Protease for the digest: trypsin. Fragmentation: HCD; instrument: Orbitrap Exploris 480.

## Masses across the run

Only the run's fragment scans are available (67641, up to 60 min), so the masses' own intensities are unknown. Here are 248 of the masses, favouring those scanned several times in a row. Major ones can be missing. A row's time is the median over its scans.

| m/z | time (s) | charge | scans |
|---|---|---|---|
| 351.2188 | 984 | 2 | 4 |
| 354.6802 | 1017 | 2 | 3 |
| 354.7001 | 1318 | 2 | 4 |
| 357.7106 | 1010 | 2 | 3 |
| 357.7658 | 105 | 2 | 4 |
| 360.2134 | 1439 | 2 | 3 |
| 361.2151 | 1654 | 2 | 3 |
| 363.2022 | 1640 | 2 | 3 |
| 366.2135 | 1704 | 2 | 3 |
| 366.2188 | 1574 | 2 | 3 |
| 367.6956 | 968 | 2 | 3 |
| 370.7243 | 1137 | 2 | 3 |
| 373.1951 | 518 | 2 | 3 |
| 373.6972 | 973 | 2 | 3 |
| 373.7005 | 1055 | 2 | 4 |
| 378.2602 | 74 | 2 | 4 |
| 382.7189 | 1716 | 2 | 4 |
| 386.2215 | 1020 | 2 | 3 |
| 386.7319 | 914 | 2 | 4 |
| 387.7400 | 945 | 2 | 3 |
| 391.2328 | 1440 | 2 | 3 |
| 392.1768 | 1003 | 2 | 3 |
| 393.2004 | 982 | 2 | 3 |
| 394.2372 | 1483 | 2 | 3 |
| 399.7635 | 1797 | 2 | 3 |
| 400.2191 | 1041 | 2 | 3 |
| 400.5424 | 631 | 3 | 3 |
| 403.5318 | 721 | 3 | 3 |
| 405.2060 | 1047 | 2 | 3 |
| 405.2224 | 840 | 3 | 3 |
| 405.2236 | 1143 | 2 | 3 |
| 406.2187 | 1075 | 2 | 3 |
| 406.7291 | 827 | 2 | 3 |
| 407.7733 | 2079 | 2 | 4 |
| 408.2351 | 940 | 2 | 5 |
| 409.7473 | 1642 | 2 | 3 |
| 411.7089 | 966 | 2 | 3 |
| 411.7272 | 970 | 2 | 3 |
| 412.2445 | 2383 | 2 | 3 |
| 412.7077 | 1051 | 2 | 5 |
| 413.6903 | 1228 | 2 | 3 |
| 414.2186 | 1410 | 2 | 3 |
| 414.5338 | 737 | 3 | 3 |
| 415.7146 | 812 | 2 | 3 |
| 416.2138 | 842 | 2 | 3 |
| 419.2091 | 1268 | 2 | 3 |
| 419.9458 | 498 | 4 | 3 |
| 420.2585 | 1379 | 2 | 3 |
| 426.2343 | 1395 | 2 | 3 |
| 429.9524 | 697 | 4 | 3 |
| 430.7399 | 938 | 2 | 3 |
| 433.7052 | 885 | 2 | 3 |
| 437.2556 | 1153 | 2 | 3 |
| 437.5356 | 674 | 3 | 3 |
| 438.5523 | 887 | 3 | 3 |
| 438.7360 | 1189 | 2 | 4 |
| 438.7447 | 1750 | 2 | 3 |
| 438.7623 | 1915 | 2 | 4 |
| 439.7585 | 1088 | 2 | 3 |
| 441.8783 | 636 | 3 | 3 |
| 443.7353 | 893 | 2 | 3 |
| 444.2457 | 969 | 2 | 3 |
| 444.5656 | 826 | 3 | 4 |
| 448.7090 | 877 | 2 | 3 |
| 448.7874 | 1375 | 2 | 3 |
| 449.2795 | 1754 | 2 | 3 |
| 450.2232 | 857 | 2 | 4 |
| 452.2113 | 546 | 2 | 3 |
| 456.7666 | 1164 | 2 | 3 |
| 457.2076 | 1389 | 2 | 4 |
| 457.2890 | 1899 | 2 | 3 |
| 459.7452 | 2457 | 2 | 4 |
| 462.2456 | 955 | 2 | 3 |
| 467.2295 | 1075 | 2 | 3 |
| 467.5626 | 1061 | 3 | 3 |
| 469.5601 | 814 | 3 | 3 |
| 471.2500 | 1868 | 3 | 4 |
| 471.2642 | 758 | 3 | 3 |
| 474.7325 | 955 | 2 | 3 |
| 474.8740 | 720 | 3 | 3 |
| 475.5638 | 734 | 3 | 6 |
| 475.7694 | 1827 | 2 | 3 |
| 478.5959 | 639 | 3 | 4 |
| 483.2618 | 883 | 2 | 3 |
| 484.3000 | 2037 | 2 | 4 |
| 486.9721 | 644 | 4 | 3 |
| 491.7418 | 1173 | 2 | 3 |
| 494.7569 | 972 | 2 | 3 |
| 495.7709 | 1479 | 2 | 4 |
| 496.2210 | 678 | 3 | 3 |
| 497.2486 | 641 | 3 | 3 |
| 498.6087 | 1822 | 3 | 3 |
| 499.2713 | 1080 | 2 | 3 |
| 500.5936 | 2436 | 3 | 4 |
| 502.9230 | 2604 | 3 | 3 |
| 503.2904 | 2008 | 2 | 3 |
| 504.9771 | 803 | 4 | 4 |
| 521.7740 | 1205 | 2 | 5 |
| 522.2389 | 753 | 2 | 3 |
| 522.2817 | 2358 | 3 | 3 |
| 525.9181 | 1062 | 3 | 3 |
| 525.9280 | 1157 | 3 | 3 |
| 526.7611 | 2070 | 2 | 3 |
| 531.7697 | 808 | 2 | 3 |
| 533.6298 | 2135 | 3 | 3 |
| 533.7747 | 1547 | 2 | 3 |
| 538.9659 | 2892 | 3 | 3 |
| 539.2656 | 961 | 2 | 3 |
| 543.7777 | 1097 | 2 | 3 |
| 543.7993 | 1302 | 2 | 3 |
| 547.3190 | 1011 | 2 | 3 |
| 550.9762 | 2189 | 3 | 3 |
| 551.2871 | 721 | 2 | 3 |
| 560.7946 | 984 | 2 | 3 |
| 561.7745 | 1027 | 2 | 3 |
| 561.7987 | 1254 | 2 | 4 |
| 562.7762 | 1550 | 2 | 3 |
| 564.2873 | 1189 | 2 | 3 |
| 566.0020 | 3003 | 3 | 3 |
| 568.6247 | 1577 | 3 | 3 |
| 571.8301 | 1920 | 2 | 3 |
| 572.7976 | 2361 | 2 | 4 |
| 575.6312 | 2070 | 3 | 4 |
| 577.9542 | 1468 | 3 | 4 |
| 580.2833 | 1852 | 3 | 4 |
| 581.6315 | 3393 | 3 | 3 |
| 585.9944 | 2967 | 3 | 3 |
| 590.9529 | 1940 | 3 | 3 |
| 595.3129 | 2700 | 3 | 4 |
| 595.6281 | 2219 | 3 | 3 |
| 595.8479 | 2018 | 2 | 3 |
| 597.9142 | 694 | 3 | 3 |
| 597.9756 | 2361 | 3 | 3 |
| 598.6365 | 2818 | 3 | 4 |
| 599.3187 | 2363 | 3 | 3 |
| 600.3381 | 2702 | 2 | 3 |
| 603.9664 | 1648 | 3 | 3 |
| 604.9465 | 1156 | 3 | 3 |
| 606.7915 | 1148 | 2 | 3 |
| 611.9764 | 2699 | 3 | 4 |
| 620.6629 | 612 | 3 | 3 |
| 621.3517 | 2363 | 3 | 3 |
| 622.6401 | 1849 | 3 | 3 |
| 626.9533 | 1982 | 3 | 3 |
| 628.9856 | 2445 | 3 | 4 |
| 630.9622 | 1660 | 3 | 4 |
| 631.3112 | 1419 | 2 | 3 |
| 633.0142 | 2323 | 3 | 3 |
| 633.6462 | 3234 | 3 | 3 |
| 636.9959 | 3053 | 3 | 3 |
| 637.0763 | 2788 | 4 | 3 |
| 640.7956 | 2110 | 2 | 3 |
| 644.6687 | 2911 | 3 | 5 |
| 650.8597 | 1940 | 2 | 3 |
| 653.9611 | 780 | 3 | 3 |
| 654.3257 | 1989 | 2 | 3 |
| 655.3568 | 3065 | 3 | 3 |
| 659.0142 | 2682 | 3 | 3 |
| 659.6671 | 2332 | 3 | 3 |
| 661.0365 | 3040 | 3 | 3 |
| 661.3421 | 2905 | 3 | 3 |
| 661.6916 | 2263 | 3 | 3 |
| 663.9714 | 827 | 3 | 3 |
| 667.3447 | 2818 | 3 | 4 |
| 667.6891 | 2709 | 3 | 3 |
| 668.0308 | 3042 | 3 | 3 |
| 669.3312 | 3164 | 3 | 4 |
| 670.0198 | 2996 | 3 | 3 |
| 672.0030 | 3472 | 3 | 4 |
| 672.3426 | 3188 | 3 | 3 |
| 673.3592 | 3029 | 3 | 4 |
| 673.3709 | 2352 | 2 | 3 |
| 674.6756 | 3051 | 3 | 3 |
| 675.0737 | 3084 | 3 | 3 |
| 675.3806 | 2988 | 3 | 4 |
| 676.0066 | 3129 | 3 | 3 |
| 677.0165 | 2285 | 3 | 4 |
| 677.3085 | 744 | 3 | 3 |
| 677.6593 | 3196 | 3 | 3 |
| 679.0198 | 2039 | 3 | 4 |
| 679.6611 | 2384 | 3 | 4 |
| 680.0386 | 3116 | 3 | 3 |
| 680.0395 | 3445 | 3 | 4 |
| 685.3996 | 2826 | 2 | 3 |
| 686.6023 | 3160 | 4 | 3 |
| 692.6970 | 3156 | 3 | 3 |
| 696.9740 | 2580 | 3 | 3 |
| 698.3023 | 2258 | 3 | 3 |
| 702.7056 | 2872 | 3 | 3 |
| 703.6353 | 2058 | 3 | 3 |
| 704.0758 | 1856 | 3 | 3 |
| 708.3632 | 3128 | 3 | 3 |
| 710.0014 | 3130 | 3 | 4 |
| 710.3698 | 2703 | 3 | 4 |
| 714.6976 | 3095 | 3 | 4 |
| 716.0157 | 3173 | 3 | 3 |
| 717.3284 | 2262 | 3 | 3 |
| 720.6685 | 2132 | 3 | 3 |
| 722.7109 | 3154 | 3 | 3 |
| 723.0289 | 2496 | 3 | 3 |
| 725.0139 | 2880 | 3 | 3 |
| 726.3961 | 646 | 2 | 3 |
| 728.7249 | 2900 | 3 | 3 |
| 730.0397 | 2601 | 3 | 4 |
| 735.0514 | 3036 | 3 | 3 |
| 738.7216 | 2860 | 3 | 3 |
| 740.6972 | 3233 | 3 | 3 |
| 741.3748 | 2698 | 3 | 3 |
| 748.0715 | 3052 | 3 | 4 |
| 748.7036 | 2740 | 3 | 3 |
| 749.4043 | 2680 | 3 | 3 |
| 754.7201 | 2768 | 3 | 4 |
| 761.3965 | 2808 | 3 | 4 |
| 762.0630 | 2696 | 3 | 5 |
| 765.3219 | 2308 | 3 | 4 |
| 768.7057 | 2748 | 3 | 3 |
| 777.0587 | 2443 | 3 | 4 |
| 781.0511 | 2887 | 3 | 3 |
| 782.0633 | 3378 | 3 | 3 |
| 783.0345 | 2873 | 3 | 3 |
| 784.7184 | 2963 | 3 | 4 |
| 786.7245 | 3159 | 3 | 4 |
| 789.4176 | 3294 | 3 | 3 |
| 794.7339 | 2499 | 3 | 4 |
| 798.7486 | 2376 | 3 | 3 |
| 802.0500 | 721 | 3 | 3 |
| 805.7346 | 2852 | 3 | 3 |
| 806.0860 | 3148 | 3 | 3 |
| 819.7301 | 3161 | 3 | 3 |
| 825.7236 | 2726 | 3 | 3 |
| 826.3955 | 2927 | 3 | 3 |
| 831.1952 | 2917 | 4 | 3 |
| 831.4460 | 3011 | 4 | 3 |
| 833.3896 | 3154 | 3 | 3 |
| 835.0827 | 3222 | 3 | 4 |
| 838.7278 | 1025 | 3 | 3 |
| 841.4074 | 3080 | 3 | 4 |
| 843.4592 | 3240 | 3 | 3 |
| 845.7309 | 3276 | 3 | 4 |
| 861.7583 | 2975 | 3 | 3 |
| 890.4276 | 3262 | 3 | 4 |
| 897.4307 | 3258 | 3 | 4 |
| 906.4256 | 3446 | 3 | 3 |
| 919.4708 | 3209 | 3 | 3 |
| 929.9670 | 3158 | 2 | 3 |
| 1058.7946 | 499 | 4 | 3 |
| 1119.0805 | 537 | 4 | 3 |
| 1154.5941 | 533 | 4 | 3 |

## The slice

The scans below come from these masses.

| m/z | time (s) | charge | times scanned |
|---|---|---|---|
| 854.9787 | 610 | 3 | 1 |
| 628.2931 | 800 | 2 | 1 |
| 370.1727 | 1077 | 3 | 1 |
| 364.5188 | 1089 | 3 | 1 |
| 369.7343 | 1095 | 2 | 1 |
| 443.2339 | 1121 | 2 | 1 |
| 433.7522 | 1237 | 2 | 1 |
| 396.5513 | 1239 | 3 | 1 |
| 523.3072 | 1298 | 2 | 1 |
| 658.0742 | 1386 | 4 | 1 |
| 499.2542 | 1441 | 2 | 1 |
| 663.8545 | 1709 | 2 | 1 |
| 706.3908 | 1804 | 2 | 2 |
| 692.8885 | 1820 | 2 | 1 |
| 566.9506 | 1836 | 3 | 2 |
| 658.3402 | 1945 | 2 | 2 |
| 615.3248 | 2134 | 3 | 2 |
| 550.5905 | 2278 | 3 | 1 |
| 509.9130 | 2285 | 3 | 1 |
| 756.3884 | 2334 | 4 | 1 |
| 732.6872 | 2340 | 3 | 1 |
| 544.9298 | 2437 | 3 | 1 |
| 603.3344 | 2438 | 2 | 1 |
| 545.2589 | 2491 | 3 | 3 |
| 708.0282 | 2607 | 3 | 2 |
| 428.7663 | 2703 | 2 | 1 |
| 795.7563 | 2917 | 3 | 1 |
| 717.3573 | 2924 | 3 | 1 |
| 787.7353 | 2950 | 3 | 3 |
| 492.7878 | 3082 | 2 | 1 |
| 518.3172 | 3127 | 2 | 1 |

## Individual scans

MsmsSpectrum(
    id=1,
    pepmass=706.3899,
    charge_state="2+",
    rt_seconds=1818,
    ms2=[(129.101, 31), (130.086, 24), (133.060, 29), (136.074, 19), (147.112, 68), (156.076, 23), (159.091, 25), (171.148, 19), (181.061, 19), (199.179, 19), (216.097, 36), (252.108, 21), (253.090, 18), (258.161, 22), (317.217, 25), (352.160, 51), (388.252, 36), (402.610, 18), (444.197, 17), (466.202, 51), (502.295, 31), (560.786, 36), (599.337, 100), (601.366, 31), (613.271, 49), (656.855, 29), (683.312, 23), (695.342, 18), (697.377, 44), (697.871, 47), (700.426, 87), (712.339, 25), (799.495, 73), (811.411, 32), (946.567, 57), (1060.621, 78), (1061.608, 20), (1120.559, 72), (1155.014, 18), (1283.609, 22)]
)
Top candidate: VDHNFVVVNAGLK (almost certain, 99%)
Peak identities: [(147.112, "y1"), (317.217, "y3"), (388.252, "y4"), (502.295, "y5"), (601.366, "y6"), (700.426, "y7"), (799.495, "y8"), (946.567, "y9"), (1060.621, "y10"), (599.337, "y11++"), (656.855, "y12++"), (352.160, "b3"), (466.202, "b4"), (613.271, "b5"), (712.339, "b6"), (811.411, "b7"), (129.101, "y1-H2O"), (130.086, "y1-NH3"), (697.377, "prec-H2O++"), (697.871, "prec-NH3++"), (252.108, "int(HN)"), (253.090, "int(DH)")]

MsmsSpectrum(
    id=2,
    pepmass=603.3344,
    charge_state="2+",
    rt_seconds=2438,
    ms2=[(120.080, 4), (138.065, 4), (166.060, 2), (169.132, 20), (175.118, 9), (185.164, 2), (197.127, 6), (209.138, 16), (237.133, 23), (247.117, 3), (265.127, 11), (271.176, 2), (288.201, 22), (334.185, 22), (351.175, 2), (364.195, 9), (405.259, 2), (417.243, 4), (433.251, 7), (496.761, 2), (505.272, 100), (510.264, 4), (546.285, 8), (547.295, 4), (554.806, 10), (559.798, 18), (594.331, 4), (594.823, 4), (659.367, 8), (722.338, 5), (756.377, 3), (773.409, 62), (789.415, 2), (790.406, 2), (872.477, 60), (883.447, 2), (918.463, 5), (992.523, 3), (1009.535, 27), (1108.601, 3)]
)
Top candidate: PVHVNIEEIR (almost certain, 99%)
Peak identities: [(175.118, "y1"), (288.201, "y2"), (417.243, "y3"), (546.285, "y4"), (659.367, "y5"), (773.409, "y6"), (872.477, "y7"), (1009.535, "y8"), (505.272, "y8++"), (1108.601, "y9"), (554.806, "y9++"), (197.127, "b2"), (334.185, "b3"), (433.251, "b4"), (547.295, "b5"), (789.415, "b7"), (918.463, "b8"), (271.176, "y2-NH3"), (756.377, "y6-NH3"), (496.761, "y8-NH3++"), (169.132, "a2"), (405.259, "a4"), (594.331, "prec-H2O++"), (594.823, "prec-NH3++"), (209.138, "int(VH-CO)"), (237.133, "int(VH)"), (351.175, "int(HVN)")]

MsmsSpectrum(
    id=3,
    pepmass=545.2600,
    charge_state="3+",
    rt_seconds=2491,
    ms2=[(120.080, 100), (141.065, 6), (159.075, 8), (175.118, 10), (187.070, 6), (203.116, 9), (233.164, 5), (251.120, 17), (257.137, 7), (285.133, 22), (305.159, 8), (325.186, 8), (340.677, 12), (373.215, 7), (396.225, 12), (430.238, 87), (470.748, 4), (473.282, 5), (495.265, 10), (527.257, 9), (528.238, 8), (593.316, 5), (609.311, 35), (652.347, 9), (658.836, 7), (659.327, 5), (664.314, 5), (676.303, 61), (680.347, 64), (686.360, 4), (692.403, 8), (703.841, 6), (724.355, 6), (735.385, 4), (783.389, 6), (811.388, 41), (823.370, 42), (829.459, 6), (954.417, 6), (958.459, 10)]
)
Top candidate: HFPLNAMFMN(deam)GPTR (almost certain, 99%)
Peak identities: [(175.118, "y1"), (373.215, "y3"), (430.238, "y4"), (676.303, "y6"), (823.370, "y7"), (954.417, "y8"), (285.133, "b2"), (495.265, "b4"), (609.311, "b5"), (305.159, "b5++"), (680.347, "b6"), (340.677, "b6++"), (811.388, "b7"), (958.459, "b8"), (527.257, "y5-H2O"), (528.238, "y5-NH3"), (257.137, "a2"), (783.389, "a7"), (325.186, "int(PLN)"), (120.080, "imm F")]

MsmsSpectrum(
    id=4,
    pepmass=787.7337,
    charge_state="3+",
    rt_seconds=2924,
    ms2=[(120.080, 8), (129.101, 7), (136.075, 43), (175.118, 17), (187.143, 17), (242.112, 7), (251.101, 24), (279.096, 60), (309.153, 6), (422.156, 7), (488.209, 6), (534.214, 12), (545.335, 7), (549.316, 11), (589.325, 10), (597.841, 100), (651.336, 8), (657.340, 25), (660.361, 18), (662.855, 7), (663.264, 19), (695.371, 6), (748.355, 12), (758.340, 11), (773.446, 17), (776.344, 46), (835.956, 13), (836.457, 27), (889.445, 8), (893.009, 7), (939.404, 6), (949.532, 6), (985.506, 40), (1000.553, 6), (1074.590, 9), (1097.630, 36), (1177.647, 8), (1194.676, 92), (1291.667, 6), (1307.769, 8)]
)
Top candidate: YDLPGSYEELPPNLLDELKR (highly likely, 90%)
Peak identities: [(175.118, "y1"), (545.335, "y4"), (660.361, "y5"), (773.446, "y6"), (1097.630, "y9"), (549.316, "y9++"), (1194.676, "y10"), (597.841, "y10++"), (1307.769, "y11"), (985.506, "y17++"), (657.340, "y17+++"), (279.096, "b2"), (1177.647, "y10-NH3"), (589.325, "y10-NH3++"), (251.101, "a2"), (242.112, "int(PGS)"), (309.153, "int(PPN)"), (422.156, "int(YEE)"), (534.214, "int(PGSYE)"), (136.075, "imm Y")]

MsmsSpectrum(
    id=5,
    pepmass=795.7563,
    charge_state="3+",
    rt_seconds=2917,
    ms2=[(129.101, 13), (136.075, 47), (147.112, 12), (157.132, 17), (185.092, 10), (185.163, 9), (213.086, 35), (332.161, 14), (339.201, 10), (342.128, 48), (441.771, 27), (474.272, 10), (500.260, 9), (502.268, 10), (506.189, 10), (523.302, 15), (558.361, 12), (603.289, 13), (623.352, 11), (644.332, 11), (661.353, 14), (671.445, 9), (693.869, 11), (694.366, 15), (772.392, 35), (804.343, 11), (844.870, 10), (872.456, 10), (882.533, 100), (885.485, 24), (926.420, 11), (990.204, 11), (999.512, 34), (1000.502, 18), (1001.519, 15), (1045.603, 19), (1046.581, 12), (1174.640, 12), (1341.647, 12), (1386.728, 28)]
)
Top candidate: YPAGIAAQINPDEYPNIQAVLK (almost certain, 99%)
Peak identities: [(147.112, "y1"), (558.361, "y5"), (671.445, "y6"), (882.533, "y8"), (441.771, "y8++"), (1045.603, "y9"), (523.302, "y9++"), (1174.640, "y10"), (1386.728, "y12"), (693.869, "y12++"), (332.161, "b3"), (502.268, "b5"), (644.332, "b7"), (772.392, "b8"), (885.485, "b9"), (999.512, "b10"), (129.101, "y1-H2O"), (474.272, "a5"), (185.092, "int(PD-CO)"), (213.086, "int(PD)"), (339.201, "int(PAGI)"), (342.128, "int(PDE)"), (623.352, "int(PNIQAV)"), (136.075, "imm Y"), (694.366, "y12++ isotope")]

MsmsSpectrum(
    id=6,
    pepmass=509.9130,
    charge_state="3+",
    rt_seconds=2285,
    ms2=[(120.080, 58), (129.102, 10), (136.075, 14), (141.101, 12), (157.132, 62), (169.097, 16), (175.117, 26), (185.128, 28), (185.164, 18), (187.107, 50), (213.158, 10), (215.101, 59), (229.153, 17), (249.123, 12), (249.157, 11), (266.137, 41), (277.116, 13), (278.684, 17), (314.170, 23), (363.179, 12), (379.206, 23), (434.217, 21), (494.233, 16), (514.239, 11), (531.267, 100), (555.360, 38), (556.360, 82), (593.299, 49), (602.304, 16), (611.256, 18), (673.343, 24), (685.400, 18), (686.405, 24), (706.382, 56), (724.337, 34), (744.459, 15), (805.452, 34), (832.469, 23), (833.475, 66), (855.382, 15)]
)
Top candidate: NMHDLLMAAPAGMR (almost certain, 99%)
Peak identities: [(175.117, "y1"), (363.179, "y3"), (434.217, "y4"), (531.267, "y5"), (266.137, "y5++"), (602.304, "y6"), (673.343, "y7"), (611.256, "b5"), (724.337, "b6"), (855.382, "b7"), (514.239, "y5-NH3")]

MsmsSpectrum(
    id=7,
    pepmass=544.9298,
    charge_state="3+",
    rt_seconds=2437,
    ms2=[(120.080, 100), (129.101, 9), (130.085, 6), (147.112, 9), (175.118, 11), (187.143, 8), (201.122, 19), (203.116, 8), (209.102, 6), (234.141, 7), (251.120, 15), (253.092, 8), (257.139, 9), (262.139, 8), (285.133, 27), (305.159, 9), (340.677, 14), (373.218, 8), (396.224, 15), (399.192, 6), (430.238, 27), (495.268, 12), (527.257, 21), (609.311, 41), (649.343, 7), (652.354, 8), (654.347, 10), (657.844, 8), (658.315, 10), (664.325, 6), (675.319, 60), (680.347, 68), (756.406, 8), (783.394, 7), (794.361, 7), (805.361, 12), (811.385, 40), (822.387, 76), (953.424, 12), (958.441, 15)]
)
Relative to scan 3, this peptide measures about 0.99 Da lighter. The peaks in common include that scan's b5, b5++, b6, b6++, b7, y1, y3 and y4. Moved by the same mass: that scan's y6 to 675.319, y7 to 822.387, y8 to 953.424.
Top candidate: HFPLNAMFMNGPTR (almost certain, 99%)
Peak identities: [(175.118, "y1"), (373.218, "y3"), (430.238, "y4"), (675.319, "y6"), (822.387, "y7"), (953.424, "y8"), (285.133, "b2"), (495.268, "b4"), (609.311, "b5"), (305.159, "b5++"), (680.347, "b6"), (340.677, "b6++"), (811.385, "b7"), (527.257, "y5-NH3"), (805.361, "y7-NH3"), (794.361, "b7-NH3"), (257.139, "a2"), (652.354, "a6"), (783.394, "a7"), (396.224, "int(PLNA)"), (120.080, "imm F")]

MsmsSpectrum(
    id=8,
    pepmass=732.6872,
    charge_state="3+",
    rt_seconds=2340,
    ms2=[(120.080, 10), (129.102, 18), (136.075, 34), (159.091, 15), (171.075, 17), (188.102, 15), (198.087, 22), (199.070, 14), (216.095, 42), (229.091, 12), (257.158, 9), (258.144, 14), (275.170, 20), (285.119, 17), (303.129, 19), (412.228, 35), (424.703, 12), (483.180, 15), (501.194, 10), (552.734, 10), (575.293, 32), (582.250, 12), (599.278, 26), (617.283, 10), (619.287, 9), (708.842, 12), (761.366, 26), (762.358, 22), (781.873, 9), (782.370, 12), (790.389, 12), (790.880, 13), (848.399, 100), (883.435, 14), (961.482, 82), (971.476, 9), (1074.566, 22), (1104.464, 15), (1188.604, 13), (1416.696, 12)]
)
Top candidate: not identified

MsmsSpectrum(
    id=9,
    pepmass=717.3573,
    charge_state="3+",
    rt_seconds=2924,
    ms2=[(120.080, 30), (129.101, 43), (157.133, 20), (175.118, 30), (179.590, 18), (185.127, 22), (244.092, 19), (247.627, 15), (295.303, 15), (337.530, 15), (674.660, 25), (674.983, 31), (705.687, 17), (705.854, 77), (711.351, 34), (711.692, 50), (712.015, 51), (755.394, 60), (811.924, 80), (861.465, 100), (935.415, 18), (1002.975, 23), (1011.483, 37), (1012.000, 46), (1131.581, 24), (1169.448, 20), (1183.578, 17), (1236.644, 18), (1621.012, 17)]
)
Top candidate: unidentified

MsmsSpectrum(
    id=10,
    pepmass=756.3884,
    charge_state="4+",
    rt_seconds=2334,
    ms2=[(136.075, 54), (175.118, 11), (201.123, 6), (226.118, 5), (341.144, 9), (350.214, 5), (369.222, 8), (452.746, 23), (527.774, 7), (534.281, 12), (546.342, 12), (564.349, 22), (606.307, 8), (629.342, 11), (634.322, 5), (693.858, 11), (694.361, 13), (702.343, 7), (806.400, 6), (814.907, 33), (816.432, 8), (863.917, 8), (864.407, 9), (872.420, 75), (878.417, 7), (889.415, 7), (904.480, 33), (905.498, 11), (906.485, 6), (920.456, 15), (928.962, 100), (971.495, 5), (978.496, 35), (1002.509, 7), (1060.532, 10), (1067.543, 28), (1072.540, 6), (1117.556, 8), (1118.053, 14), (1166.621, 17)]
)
Top candidate: VLHTLPQDYVIDNQEGVREPLGMSGVR (almost certain, 99%)
Peak identities: [(175.118, "y1"), (606.307, "y6"), (816.432, "y8"), (629.342, "y12++"), (693.858, "y13++"), (814.907, "y15++"), (872.420, "y16++"), (928.962, "y17++"), (978.496, "y18++"), (1117.556, "y20++"), (350.214, "b3"), (564.349, "b5"), (904.480, "b8"), (452.746, "b8++"), (1067.543, "b9"), (534.281, "b9++"), (1166.621, "b10"), (702.343, "y7-NH3"), (806.400, "y15-NH3++"), (863.917, "y16-NH3++"), (920.456, "y17-NH3++"), (546.342, "b5-H2O"), (226.118, "int(PQ)"), (341.144, "int(PQD)"), (136.075, "imm Y"), (694.361, "y13++ isotope"), (1118.053, "y20++ isotope")]

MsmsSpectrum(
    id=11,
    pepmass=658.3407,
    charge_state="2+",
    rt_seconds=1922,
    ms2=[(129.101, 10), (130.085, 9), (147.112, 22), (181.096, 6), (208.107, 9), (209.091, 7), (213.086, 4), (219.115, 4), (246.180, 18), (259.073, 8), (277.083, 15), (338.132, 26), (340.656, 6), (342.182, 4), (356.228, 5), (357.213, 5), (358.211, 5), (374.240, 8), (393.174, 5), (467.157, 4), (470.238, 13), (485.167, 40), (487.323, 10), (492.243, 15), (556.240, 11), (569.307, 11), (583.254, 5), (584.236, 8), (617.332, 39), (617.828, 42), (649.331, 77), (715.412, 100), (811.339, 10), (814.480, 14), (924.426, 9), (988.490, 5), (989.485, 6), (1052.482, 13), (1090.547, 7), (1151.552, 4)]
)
Top candidate: QPEM(ox)VPMLQVK (almost certain, 99%)
Peak identities: [(147.112, "y1"), (246.180, "y2"), (374.240, "y3"), (487.323, "y4"), (715.412, "y6"), (358.211, "y6++"), (814.480, "y7"), (1090.547, "y9"), (129.101, "y1-H2O"), (130.085, "y1-NH3"), (356.228, "y3-H2O"), (357.213, "y3-NH3"), (208.107, "b2-H2O"), (209.091, "b2-NH3"), (338.132, "b3-NH3"), (485.167, "b4-NH3"), (583.254, "b5-H2O"), (584.236, "b5-NH3"), (811.339, "b7-H2O"), (924.426, "b8-H2O"), (1052.482, "b9-H2O"), (1151.552, "b10-H2O"), (649.331, "prec-H2O++"), (259.073, "int(EM(ox)-H2O)"), (277.083, "int(EM(ox))"), (342.182, "int(PML)"), (470.238, "int(PMLQ)"), (569.307, "int(PMLQV)")]

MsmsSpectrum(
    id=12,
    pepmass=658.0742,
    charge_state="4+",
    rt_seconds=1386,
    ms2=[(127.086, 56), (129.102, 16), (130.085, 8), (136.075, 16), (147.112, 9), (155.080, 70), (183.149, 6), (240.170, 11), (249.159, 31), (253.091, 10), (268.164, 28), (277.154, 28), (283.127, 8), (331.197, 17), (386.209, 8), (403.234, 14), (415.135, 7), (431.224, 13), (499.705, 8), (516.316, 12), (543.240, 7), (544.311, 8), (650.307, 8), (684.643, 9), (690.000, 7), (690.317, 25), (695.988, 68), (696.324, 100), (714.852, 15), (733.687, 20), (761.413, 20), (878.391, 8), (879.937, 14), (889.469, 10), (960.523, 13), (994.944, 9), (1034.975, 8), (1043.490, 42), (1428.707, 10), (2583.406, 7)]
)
Top candidate: GPLYLPDDSKDPNEQAQSSQKPSK (almost certain, 99%)
Peak identities: [(147.112, "y1"), (331.197, "y3"), (761.413, "y7"), (889.469, "y8"), (960.523, "y9"), (1428.707, "y13"), (714.852, "y13++"), (879.937, "y16++"), (994.944, "y18++"), (1043.490, "y19++"), (695.988, "y19+++"), (733.687, "y20+++"), (155.080, "b2"), (268.164, "b3"), (431.224, "b4"), (544.311, "b5"), (129.102, "y1-H2O"), (130.085, "y1-NH3"), (1034.975, "y19-NH3++"), (127.086, "a2"), (240.170, "a3"), (403.234, "a4"), (516.316, "a5"), (249.159, "int(LY-CO)"), (277.154, "int(LY)"), (543.240, "int(PDDSK)"), (136.075, "imm Y"), (696.324, "y19+++ isotope")]

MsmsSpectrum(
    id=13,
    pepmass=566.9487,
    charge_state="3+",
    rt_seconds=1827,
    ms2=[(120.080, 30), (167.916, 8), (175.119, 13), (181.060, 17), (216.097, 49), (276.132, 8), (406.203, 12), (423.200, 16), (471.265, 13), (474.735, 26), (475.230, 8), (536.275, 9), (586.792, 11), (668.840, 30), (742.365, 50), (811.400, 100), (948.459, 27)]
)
Top candidate: SQFFQIHPENPQAR (highly likely, 90%)
Peak identities: [(175.119, "y1"), (471.265, "y4"), (811.400, "y7"), (406.203, "y7++"), (948.459, "y8"), (474.735, "y8++"), (668.840, "y11++"), (742.365, "y12++"), (216.097, "b2"), (586.792, "y10-NH3++"), (276.132, "int(QF)"), (423.200, "int(QFF)"), (120.080, "imm F")]

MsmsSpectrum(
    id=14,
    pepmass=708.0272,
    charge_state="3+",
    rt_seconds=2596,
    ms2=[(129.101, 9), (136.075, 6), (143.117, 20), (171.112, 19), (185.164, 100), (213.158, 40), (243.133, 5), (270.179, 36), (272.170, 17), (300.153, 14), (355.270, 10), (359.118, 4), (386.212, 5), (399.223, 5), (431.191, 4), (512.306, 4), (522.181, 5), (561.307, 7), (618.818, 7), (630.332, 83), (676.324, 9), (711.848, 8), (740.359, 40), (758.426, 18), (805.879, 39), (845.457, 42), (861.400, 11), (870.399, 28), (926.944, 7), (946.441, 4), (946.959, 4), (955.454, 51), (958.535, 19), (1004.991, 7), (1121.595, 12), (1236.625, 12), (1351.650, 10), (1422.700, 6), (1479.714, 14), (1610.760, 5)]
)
Top candidate: IVGLEMGADDYLSKPFNPR (almost certain, 99%)
Peak identities: [(272.170, "y2"), (386.212, "y3"), (630.332, "y5"), (758.426, "y6"), (845.457, "y7"), (958.535, "y8"), (1121.595, "y9"), (561.307, "y9++"), (1236.625, "y10"), (618.818, "y10++"), (1351.650, "y11"), (676.324, "y11++"), (1422.700, "y12"), (711.848, "y12++"), (1479.714, "y13"), (740.359, "y13++"), (1610.760, "y14"), (805.879, "y14++"), (870.399, "y15++"), (926.944, "y16++"), (955.454, "y17++"), (1004.991, "y18++"), (213.158, "b2"), (270.179, "b3"), (512.306, "b5"), (861.400, "y15-H2O++"), (946.441, "y17-H2O++"), (185.164, "a2"), (143.117, "int(GL-CO)"), (171.112, "int(GL)"), (243.133, "int(LE)"), (300.153, "int(GLE)"), (359.118, "int(GADD)"), (399.223, "int(VGLE)"), (431.191, "int(GLEM)"), (136.075, "imm Y")]

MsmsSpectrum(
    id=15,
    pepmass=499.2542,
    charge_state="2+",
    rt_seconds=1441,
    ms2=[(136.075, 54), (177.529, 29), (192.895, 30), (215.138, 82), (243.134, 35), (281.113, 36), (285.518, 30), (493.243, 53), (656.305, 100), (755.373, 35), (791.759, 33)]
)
Top candidate: ELVYAGMSK (highly likely, 90%)
Peak identities: [(493.243, "y5"), (656.305, "y6"), (755.373, "y7"), (243.134, "b2"), (215.138, "a2"), (136.075, "imm Y")]

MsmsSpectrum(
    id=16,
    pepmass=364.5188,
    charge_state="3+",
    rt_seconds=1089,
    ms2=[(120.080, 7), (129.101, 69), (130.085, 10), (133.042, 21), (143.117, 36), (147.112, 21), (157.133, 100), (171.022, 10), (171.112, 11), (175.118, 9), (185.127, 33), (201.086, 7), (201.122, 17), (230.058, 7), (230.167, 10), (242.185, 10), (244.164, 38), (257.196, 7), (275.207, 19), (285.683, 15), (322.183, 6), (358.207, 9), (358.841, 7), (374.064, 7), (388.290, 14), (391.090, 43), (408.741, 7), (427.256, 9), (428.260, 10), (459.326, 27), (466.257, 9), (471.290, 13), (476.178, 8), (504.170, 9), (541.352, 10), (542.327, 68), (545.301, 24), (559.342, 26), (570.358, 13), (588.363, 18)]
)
Top candidate: C(cam)DDLEALKK (almost certain, 99%)
Peak identities: [(147.112, "y1"), (275.207, "y2"), (388.290, "y3"), (459.326, "y4"), (230.167, "y4++"), (588.363, "y5"), (408.741, "y7++"), (466.257, "y8++"), (391.090, "b3"), (504.170, "b4"), (129.101, "y1-H2O"), (130.085, "y1-NH3"), (257.196, "y2-H2O"), (570.358, "y5-H2O"), (285.683, "y5-H2O++"), (133.042, "a1"), (476.178, "a4"), (358.841, "prec-NH3+++"), (427.256, "int(LEAL)")]

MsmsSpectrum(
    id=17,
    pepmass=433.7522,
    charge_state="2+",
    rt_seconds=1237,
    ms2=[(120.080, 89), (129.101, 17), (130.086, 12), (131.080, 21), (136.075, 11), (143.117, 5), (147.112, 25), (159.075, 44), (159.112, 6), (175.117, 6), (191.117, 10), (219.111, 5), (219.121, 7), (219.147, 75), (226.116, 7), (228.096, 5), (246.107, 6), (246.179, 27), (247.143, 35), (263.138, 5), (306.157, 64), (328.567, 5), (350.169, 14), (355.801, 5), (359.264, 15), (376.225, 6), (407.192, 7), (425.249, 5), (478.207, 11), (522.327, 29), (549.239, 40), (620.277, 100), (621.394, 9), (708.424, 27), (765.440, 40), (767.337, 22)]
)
Top candidate: TGSVYIVK (almost certain, 99%)
Peak identities: [(147.112, "y1"), (246.179, "y2"), (359.264, "y3"), (522.327, "y4"), (621.394, "y5"), (708.424, "y6"), (765.440, "y7"), (159.075, "b2"), (246.107, "b3"), (129.101, "y1-H2O"), (130.086, "y1-NH3"), (228.096, "b3-H2O"), (131.080, "a2"), (350.169, "int(SVY)"), (407.192, "int(GSVY)"), (136.075, "imm Y")]

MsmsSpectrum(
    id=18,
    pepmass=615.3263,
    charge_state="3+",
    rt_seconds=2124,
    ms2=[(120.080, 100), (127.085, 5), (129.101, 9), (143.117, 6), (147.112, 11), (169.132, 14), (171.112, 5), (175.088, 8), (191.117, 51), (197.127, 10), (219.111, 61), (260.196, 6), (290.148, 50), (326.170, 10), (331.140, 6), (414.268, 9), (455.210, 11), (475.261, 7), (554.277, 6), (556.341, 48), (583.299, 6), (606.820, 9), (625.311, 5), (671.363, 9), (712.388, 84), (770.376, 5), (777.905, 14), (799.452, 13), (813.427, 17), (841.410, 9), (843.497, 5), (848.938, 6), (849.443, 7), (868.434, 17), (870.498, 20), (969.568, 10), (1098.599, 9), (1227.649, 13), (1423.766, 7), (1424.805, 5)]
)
Top candidate: FAAMPVEEVAKDPQALK (almost certain, 99%)
Peak identities: [(147.112, "y1"), (260.196, "y2"), (556.341, "y5"), (671.363, "y6"), (799.452, "y7"), (870.498, "y8"), (969.568, "y9"), (1098.599, "y10"), (1227.649, "y11"), (1423.766, "y13"), (712.388, "y13++"), (777.905, "y14++"), (813.427, "y15++"), (848.938, "y16++"), (219.111, "b2"), (290.148, "b3"), (129.101, "y1-H2O"), (191.117, "a2"), (143.117, "int(VA-CO)"), (169.132, "int(PV-CO)"), (171.112, "int(VA)"), (197.127, "int(PV)"), (326.170, "int(PVE)"), (455.210, "int(PVEE)"), (554.277, "int(PVEEV)"), (625.311, "int(PVEEVA)"), (120.080, "imm F"), (849.443, "y16++ isotope")]

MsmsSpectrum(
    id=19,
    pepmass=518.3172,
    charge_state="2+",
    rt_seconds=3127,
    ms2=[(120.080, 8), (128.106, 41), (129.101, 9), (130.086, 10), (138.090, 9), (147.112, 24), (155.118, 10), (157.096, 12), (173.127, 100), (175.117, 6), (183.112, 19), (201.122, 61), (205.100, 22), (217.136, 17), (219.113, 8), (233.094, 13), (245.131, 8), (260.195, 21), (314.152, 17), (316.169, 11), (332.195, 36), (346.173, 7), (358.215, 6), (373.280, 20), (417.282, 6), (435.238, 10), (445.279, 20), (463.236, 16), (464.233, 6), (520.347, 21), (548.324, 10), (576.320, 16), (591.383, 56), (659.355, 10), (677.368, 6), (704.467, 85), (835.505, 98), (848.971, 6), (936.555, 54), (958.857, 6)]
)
Top candidate: VTMLAFLIK (almost certain, 99%)
Peak identities: [(147.112, "y1"), (260.195, "y2"), (373.280, "y3"), (520.347, "y4"), (591.383, "y5"), (704.467, "y6"), (835.505, "y7"), (936.555, "y8"), (201.122, "b2"), (129.101, "y1-H2O"), (130.086, "y1-NH3"), (183.112, "b2-H2O"), (314.152, "b3-H2O"), (173.127, "a2"), (205.100, "int(TM-CO)"), (217.136, "int(ML-CO)"), (219.113, "int(AF)"), (233.094, "int(TM)"), (245.131, "int(ML)"), (316.169, "int(MLA)"), (332.195, "int(LAF)"), (445.279, "int(LAFL)"), (463.236, "int(MLAF)"), (120.080, "imm F")]

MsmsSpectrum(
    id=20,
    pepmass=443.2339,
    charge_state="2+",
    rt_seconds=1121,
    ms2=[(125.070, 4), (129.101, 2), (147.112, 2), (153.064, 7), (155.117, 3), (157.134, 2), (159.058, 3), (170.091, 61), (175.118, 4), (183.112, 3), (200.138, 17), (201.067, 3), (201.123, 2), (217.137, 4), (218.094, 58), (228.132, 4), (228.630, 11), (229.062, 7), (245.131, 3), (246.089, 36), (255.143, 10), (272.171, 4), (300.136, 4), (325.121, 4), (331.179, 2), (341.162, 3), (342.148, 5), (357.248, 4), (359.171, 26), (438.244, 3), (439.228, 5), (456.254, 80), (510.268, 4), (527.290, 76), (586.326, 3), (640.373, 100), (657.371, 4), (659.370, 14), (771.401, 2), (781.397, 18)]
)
Top candidate: NMLAPSPR (almost certain, 99%)
Peak identities: [(175.118, "y1"), (272.171, "y2"), (456.254, "y4"), (228.630, "y4++"), (527.290, "y5"), (640.373, "y6"), (246.089, "b2"), (359.171, "b3"), (255.143, "y2-NH3"), (438.244, "y4-H2O"), (439.228, "y4-NH3"), (510.268, "y5-NH3"), (229.062, "b2-NH3"), (341.162, "b3-H2O"), (342.148, "b3-NH3"), (218.094, "a2"), (331.179, "a3"), (217.137, "int(ML-CO)"), (245.131, "int(ML)")]

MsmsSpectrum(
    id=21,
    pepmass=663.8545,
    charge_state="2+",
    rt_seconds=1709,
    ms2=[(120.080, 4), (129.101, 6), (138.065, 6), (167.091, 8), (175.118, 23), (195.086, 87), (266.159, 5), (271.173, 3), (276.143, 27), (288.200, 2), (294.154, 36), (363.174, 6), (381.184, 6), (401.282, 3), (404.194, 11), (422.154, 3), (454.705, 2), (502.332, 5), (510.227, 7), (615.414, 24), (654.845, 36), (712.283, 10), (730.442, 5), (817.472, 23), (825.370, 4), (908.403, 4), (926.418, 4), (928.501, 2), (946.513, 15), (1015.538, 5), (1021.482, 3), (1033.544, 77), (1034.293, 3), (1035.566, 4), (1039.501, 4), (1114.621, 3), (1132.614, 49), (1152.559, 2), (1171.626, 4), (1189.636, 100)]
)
Top candidate: HGVSESDITIIR (almost certain, 99%)
Peak identities: [(175.118, "y1"), (288.200, "y2"), (401.282, "y3"), (502.332, "y4"), (615.414, "y5"), (730.442, "y6"), (817.472, "y7"), (946.513, "y8"), (1033.544, "y9"), (1132.614, "y10"), (1189.636, "y11"), (195.086, "b2"), (294.154, "b3"), (381.184, "b4"), (510.227, "b5"), (712.283, "b7"), (825.370, "b8"), (926.418, "b9"), (1039.501, "b10"), (271.173, "y2-NH3"), (928.501, "y8-H2O"), (1015.538, "y9-H2O"), (1171.626, "y11-H2O"), (276.143, "b3-H2O"), (363.174, "b4-H2O"), (908.403, "b9-H2O"), (454.705, "b9-H2O++"), (1021.482, "b10-H2O"), (167.091, "a2"), (266.159, "a3"), (654.845, "prec-H2O++")]

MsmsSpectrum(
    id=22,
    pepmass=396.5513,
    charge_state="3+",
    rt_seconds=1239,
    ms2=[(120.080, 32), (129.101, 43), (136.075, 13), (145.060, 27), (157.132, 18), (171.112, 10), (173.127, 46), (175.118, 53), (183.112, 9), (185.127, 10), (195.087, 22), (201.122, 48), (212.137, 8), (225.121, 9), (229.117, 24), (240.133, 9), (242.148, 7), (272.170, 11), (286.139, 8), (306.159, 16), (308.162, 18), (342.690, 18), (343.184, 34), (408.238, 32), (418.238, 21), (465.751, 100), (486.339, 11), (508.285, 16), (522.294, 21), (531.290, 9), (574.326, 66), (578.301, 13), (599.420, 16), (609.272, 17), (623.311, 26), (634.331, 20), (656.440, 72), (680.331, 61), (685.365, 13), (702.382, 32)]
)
Top candidate: GSLDLQGVKDR (almost certain, 99%)
Peak identities: [(175.118, "y1"), (418.238, "y3"), (574.326, "y5"), (702.382, "y6"), (408.238, "y7++"), (465.751, "y8++"), (522.294, "y9++"), (145.060, "b2"), (685.365, "y6-NH3"), (342.690, "y6-H2O++"), (343.184, "y6-NH3++"), (240.133, "b3-H2O"), (173.127, "int(SL-CO)"), (183.112, "int(SL-H2O)"), (201.122, "int(SL)"), (229.117, "int(LD)"), (242.148, "int(LQ)")]

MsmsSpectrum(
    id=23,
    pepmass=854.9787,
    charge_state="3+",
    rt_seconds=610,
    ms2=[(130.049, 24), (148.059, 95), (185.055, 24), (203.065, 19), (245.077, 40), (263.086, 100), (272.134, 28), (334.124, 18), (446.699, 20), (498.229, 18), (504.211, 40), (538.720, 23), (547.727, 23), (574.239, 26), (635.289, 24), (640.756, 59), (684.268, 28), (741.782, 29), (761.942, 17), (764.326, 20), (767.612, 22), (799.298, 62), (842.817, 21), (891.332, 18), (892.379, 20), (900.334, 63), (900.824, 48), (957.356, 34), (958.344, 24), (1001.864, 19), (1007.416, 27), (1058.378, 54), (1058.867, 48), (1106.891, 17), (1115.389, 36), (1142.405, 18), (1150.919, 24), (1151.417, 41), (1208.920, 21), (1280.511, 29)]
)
Top candidate: DRPEHEGADSADSDDSDNSDNADE (almost certain, 99%)
Peak identities: [(148.059, "y1"), (263.086, "y2"), (334.124, "y3"), (272.134, "b2"), (498.229, "b4"), (635.289, "b5"), (764.326, "b6"), (892.379, "b8"), (446.699, "b8++"), (1007.416, "b9"), (504.211, "b9++"), (547.727, "b10++"), (1280.511, "b12"), (640.756, "b12++"), (684.268, "b13++"), (741.782, "b14++"), (799.298, "b15++"), (842.817, "b16++"), (900.334, "b17++"), (957.356, "b18++"), (1058.378, "b20++"), (1115.389, "b21++"), (1150.919, "b22++"), (130.049, "y1-H2O"), (245.077, "y2-H2O"), (538.720, "b10-H2O++"), (574.239, "b11-H2O++"), (891.332, "b17-H2O++"), (1106.891, "b21-NH3++"), (1142.405, "b22-NH3++"), (185.055, "int(DS-H2O)"), (203.065, "int(DS)"), (1151.417, "b22++ isotope")]

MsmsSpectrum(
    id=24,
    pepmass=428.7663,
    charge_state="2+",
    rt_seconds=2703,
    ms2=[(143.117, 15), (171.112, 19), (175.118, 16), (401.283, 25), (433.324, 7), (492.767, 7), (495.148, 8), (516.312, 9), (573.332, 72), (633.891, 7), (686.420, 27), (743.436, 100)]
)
Top candidate: LGLGDLLR (almost certain, 99%)
Peak identities: [(175.118, "y1"), (401.283, "y3"), (516.312, "y4"), (573.332, "y5"), (686.420, "y6"), (743.436, "y7"), (171.112, "b2"), (143.117, "a2")]

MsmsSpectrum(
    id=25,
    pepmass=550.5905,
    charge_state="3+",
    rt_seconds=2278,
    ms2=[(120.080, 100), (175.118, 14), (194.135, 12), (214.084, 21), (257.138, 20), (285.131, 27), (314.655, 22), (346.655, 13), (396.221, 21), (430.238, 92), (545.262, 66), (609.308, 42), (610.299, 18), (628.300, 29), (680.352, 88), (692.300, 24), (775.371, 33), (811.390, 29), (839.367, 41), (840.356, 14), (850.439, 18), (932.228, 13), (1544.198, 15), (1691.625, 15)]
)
Against scan 3, the neutral mass is about 15.99 Da heavier. Recurring here: scan 3's b2, b5, b6, b7, y1 and y4. Shifted by that mass: scan 3's y6 to 692.300, y7 to 839.367.
Top candidate: HFPLNAMFM(ox)N(deam)GPTR (almost certain, 99%)
Peak identities: [(175.118, "y1"), (430.238, "y4"), (545.262, "y5"), (692.300, "y6"), (346.655, "y6++"), (839.367, "y7"), (285.131, "b2"), (609.308, "b5"), (680.352, "b6"), (811.390, "b7"), (628.300, "y6-CH4SO"), (314.655, "y6-CH4SO++"), (775.371, "y7-CH4SO"), (257.138, "a2"), (396.221, "int(PLNA)"), (120.080, "imm F")]

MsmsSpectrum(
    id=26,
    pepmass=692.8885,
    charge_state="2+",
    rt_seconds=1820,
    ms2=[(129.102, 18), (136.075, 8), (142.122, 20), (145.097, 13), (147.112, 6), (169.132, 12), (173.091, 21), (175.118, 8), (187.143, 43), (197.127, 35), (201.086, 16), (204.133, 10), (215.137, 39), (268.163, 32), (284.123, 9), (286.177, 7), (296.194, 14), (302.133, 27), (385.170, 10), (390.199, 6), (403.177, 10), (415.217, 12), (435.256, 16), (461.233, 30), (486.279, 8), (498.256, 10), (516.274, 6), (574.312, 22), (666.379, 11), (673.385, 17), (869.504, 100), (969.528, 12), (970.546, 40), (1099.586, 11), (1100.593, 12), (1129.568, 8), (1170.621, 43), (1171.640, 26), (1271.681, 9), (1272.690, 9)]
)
Top candidate: ITAETPVVIAADGK (almost certain, 99%)
Peak identities: [(147.112, "y1"), (204.133, "y2"), (390.199, "y4"), (461.233, "y5"), (574.312, "y6"), (673.385, "y7"), (869.504, "y9"), (435.256, "y9++"), (970.546, "y10"), (1099.586, "y11"), (1170.621, "y12"), (1271.681, "y13"), (215.137, "b2"), (286.177, "b3"), (415.217, "b4"), (516.274, "b5"), (129.102, "y1-H2O"), (302.133, "y3-NH3"), (197.127, "b2-H2O"), (268.163, "b3-H2O"), (498.256, "b5-H2O"), (187.143, "a2"), (145.097, "int(TA-CO)"), (173.091, "int(TA)"), (201.086, "int(AE)"), (296.194, "int(PVV)"), (403.177, "int(TAET)"), (1100.593, "y11 isotope"), (1272.690, "y13 isotope")]

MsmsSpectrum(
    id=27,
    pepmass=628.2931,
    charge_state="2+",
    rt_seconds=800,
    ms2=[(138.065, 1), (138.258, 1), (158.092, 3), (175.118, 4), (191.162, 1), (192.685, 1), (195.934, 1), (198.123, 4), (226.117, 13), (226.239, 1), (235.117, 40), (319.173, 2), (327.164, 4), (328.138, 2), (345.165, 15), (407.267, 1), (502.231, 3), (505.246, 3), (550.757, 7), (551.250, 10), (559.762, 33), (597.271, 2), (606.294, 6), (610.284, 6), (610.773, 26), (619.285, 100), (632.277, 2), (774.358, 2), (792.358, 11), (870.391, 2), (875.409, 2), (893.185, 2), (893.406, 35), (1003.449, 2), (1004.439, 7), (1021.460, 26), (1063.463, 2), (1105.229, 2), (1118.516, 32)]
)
Top candidate: HPQTGETWSGR (almost certain, 99%)
Peak identities: [(175.118, "y1"), (319.173, "y3"), (505.246, "y4"), (606.294, "y5"), (792.358, "y7"), (893.406, "y8"), (1021.460, "y9"), (1118.516, "y10"), (559.762, "y10++"), (235.117, "b2"), (158.092, "y1-NH3"), (1003.449, "y9-H2O"), (1004.439, "y9-NH3"), (502.231, "y9-H2O++"), (550.757, "y10-H2O++"), (551.250, "y10-NH3++"), (345.165, "b3-H2O"), (632.277, "b6-H2O"), (1063.463, "b10-H2O"), (619.285, "prec-H2O++"), (198.123, "int(PQ-CO)"), (226.117, "int(PQ)"), (327.164, "int(PQT)")]

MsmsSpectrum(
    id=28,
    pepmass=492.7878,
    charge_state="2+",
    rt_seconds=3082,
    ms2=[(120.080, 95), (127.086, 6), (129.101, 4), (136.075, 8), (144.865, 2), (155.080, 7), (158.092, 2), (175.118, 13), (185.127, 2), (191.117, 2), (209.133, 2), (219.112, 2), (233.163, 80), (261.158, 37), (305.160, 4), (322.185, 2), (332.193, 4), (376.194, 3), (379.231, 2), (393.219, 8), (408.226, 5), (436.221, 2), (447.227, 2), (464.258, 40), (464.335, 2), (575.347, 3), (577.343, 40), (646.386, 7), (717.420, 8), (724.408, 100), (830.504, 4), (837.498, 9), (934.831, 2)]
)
Top candidate: FLFIAAFR (almost certain, 99%)
Peak identities: [(175.118, "y1"), (322.185, "y2"), (393.219, "y3"), (464.258, "y4"), (577.343, "y5"), (724.408, "y6"), (837.498, "y7"), (261.158, "b2"), (408.226, "b3"), (158.092, "y1-NH3"), (305.160, "y2-NH3"), (376.194, "y3-NH3"), (447.227, "y4-NH3"), (233.163, "a2"), (185.127, "int(IA)"), (191.117, "int(AF-CO)"), (219.112, "int(AF)"), (332.193, "int(FIA)"), (120.080, "imm F")]

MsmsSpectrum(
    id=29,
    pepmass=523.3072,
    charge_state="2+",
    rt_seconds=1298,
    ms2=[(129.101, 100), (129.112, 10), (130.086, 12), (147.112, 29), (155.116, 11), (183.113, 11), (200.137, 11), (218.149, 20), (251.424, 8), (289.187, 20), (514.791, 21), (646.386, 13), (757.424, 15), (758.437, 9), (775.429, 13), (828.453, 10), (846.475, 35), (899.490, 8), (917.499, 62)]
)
Top candidate: KAAEMLLAAK (almost certain, 99%)
Peak identities: [(147.112, "y1"), (218.149, "y2"), (289.187, "y3"), (646.386, "y6"), (775.429, "y7"), (846.475, "y8"), (917.499, "y9"), (200.137, "b2"), (757.424, "b7"), (828.453, "b8"), (899.490, "b9"), (129.101, "y1-H2O"), (130.086, "y1-NH3"), (183.113, "b2-NH3"), (514.791, "prec-NH3++")]

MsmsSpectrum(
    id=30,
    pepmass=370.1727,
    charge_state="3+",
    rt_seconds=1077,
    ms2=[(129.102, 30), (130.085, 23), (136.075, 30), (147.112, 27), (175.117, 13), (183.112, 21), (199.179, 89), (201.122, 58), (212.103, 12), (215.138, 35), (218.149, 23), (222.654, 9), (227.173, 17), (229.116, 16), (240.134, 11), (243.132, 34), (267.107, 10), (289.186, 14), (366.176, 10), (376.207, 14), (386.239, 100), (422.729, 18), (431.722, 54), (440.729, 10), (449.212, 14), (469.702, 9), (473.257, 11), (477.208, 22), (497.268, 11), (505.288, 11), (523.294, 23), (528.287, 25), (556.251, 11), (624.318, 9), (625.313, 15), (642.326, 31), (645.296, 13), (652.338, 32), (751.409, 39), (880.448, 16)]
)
Top candidate: VAGMGHMSYR (about even, 60%); alternatively something unlisted (about even, 40%)
Peak identities: [(175.117, "y1"), (556.251, "y4"), (469.702, "y8++"), (136.075, "imm Y")]

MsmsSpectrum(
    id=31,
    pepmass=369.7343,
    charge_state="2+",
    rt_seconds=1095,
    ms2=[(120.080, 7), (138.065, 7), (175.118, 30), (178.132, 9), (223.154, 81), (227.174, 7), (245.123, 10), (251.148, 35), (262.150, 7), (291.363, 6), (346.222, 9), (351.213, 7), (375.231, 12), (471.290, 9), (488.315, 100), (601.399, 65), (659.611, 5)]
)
Top candidate: HGGLVKK (about even, 60%); alternatively something unlisted (about even, 40%)
Peak identities: [(601.399, "y6")]

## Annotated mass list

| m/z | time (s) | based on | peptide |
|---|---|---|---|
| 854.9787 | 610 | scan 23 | DRPEHEGADSADSDDSDNSDNADE |
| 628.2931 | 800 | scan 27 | HPQTGETWSGR |
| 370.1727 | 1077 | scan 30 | VAGMGHMSYR (uncertain) |
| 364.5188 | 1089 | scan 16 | C(cam)DDLEALKK |
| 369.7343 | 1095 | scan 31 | HGGLVKK (uncertain) |
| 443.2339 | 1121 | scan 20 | NMLAPSPR |
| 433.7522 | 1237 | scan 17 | TGSVYIVK |
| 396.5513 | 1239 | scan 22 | GSLDLQGVKDR |
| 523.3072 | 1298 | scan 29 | KAAEMLLAAK |
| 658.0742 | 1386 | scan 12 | GPLYLPDDSKDPNEQAQSSQKPSK |
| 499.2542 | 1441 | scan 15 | ELVYAGMSK |
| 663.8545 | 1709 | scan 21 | HGVSESDITIIR |
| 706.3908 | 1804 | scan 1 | VDHNFVVVNAGLK |
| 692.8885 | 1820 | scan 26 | ITAETPVVIAADGK |
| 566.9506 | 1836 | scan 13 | SQFFQIHPENPQAR |
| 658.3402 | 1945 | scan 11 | QPEM(ox)VPMLQVK |
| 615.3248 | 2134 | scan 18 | FAAMPVEEVAKDPQALK |
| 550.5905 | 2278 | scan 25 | HFPLNAMFM(ox)N(deam)GPTR |
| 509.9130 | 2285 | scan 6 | NMHDLLMAAPAGMR |
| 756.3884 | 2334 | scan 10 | VLHTLPQDYVIDNQEGVREPLGMSGVR |
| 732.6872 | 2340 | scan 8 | unknown |
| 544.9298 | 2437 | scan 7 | HFPLNAMFMNGPTR |
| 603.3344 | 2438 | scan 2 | PVHVNIEEIR |
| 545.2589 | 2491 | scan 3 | HFPLNAMFMN(deam)GPTR |
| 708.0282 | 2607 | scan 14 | IVGLEMGADDYLSKPFNPR |
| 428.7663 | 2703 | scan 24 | LGLGDLLR |
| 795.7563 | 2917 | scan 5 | YPAGIAAQINPDEYPNIQAVLK |
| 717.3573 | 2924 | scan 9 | unknown |
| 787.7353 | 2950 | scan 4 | YDLPGSYEELPPNLLDELKR |
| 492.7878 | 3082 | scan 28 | FLFIAAFR |
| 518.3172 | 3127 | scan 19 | VTMLAFLIK |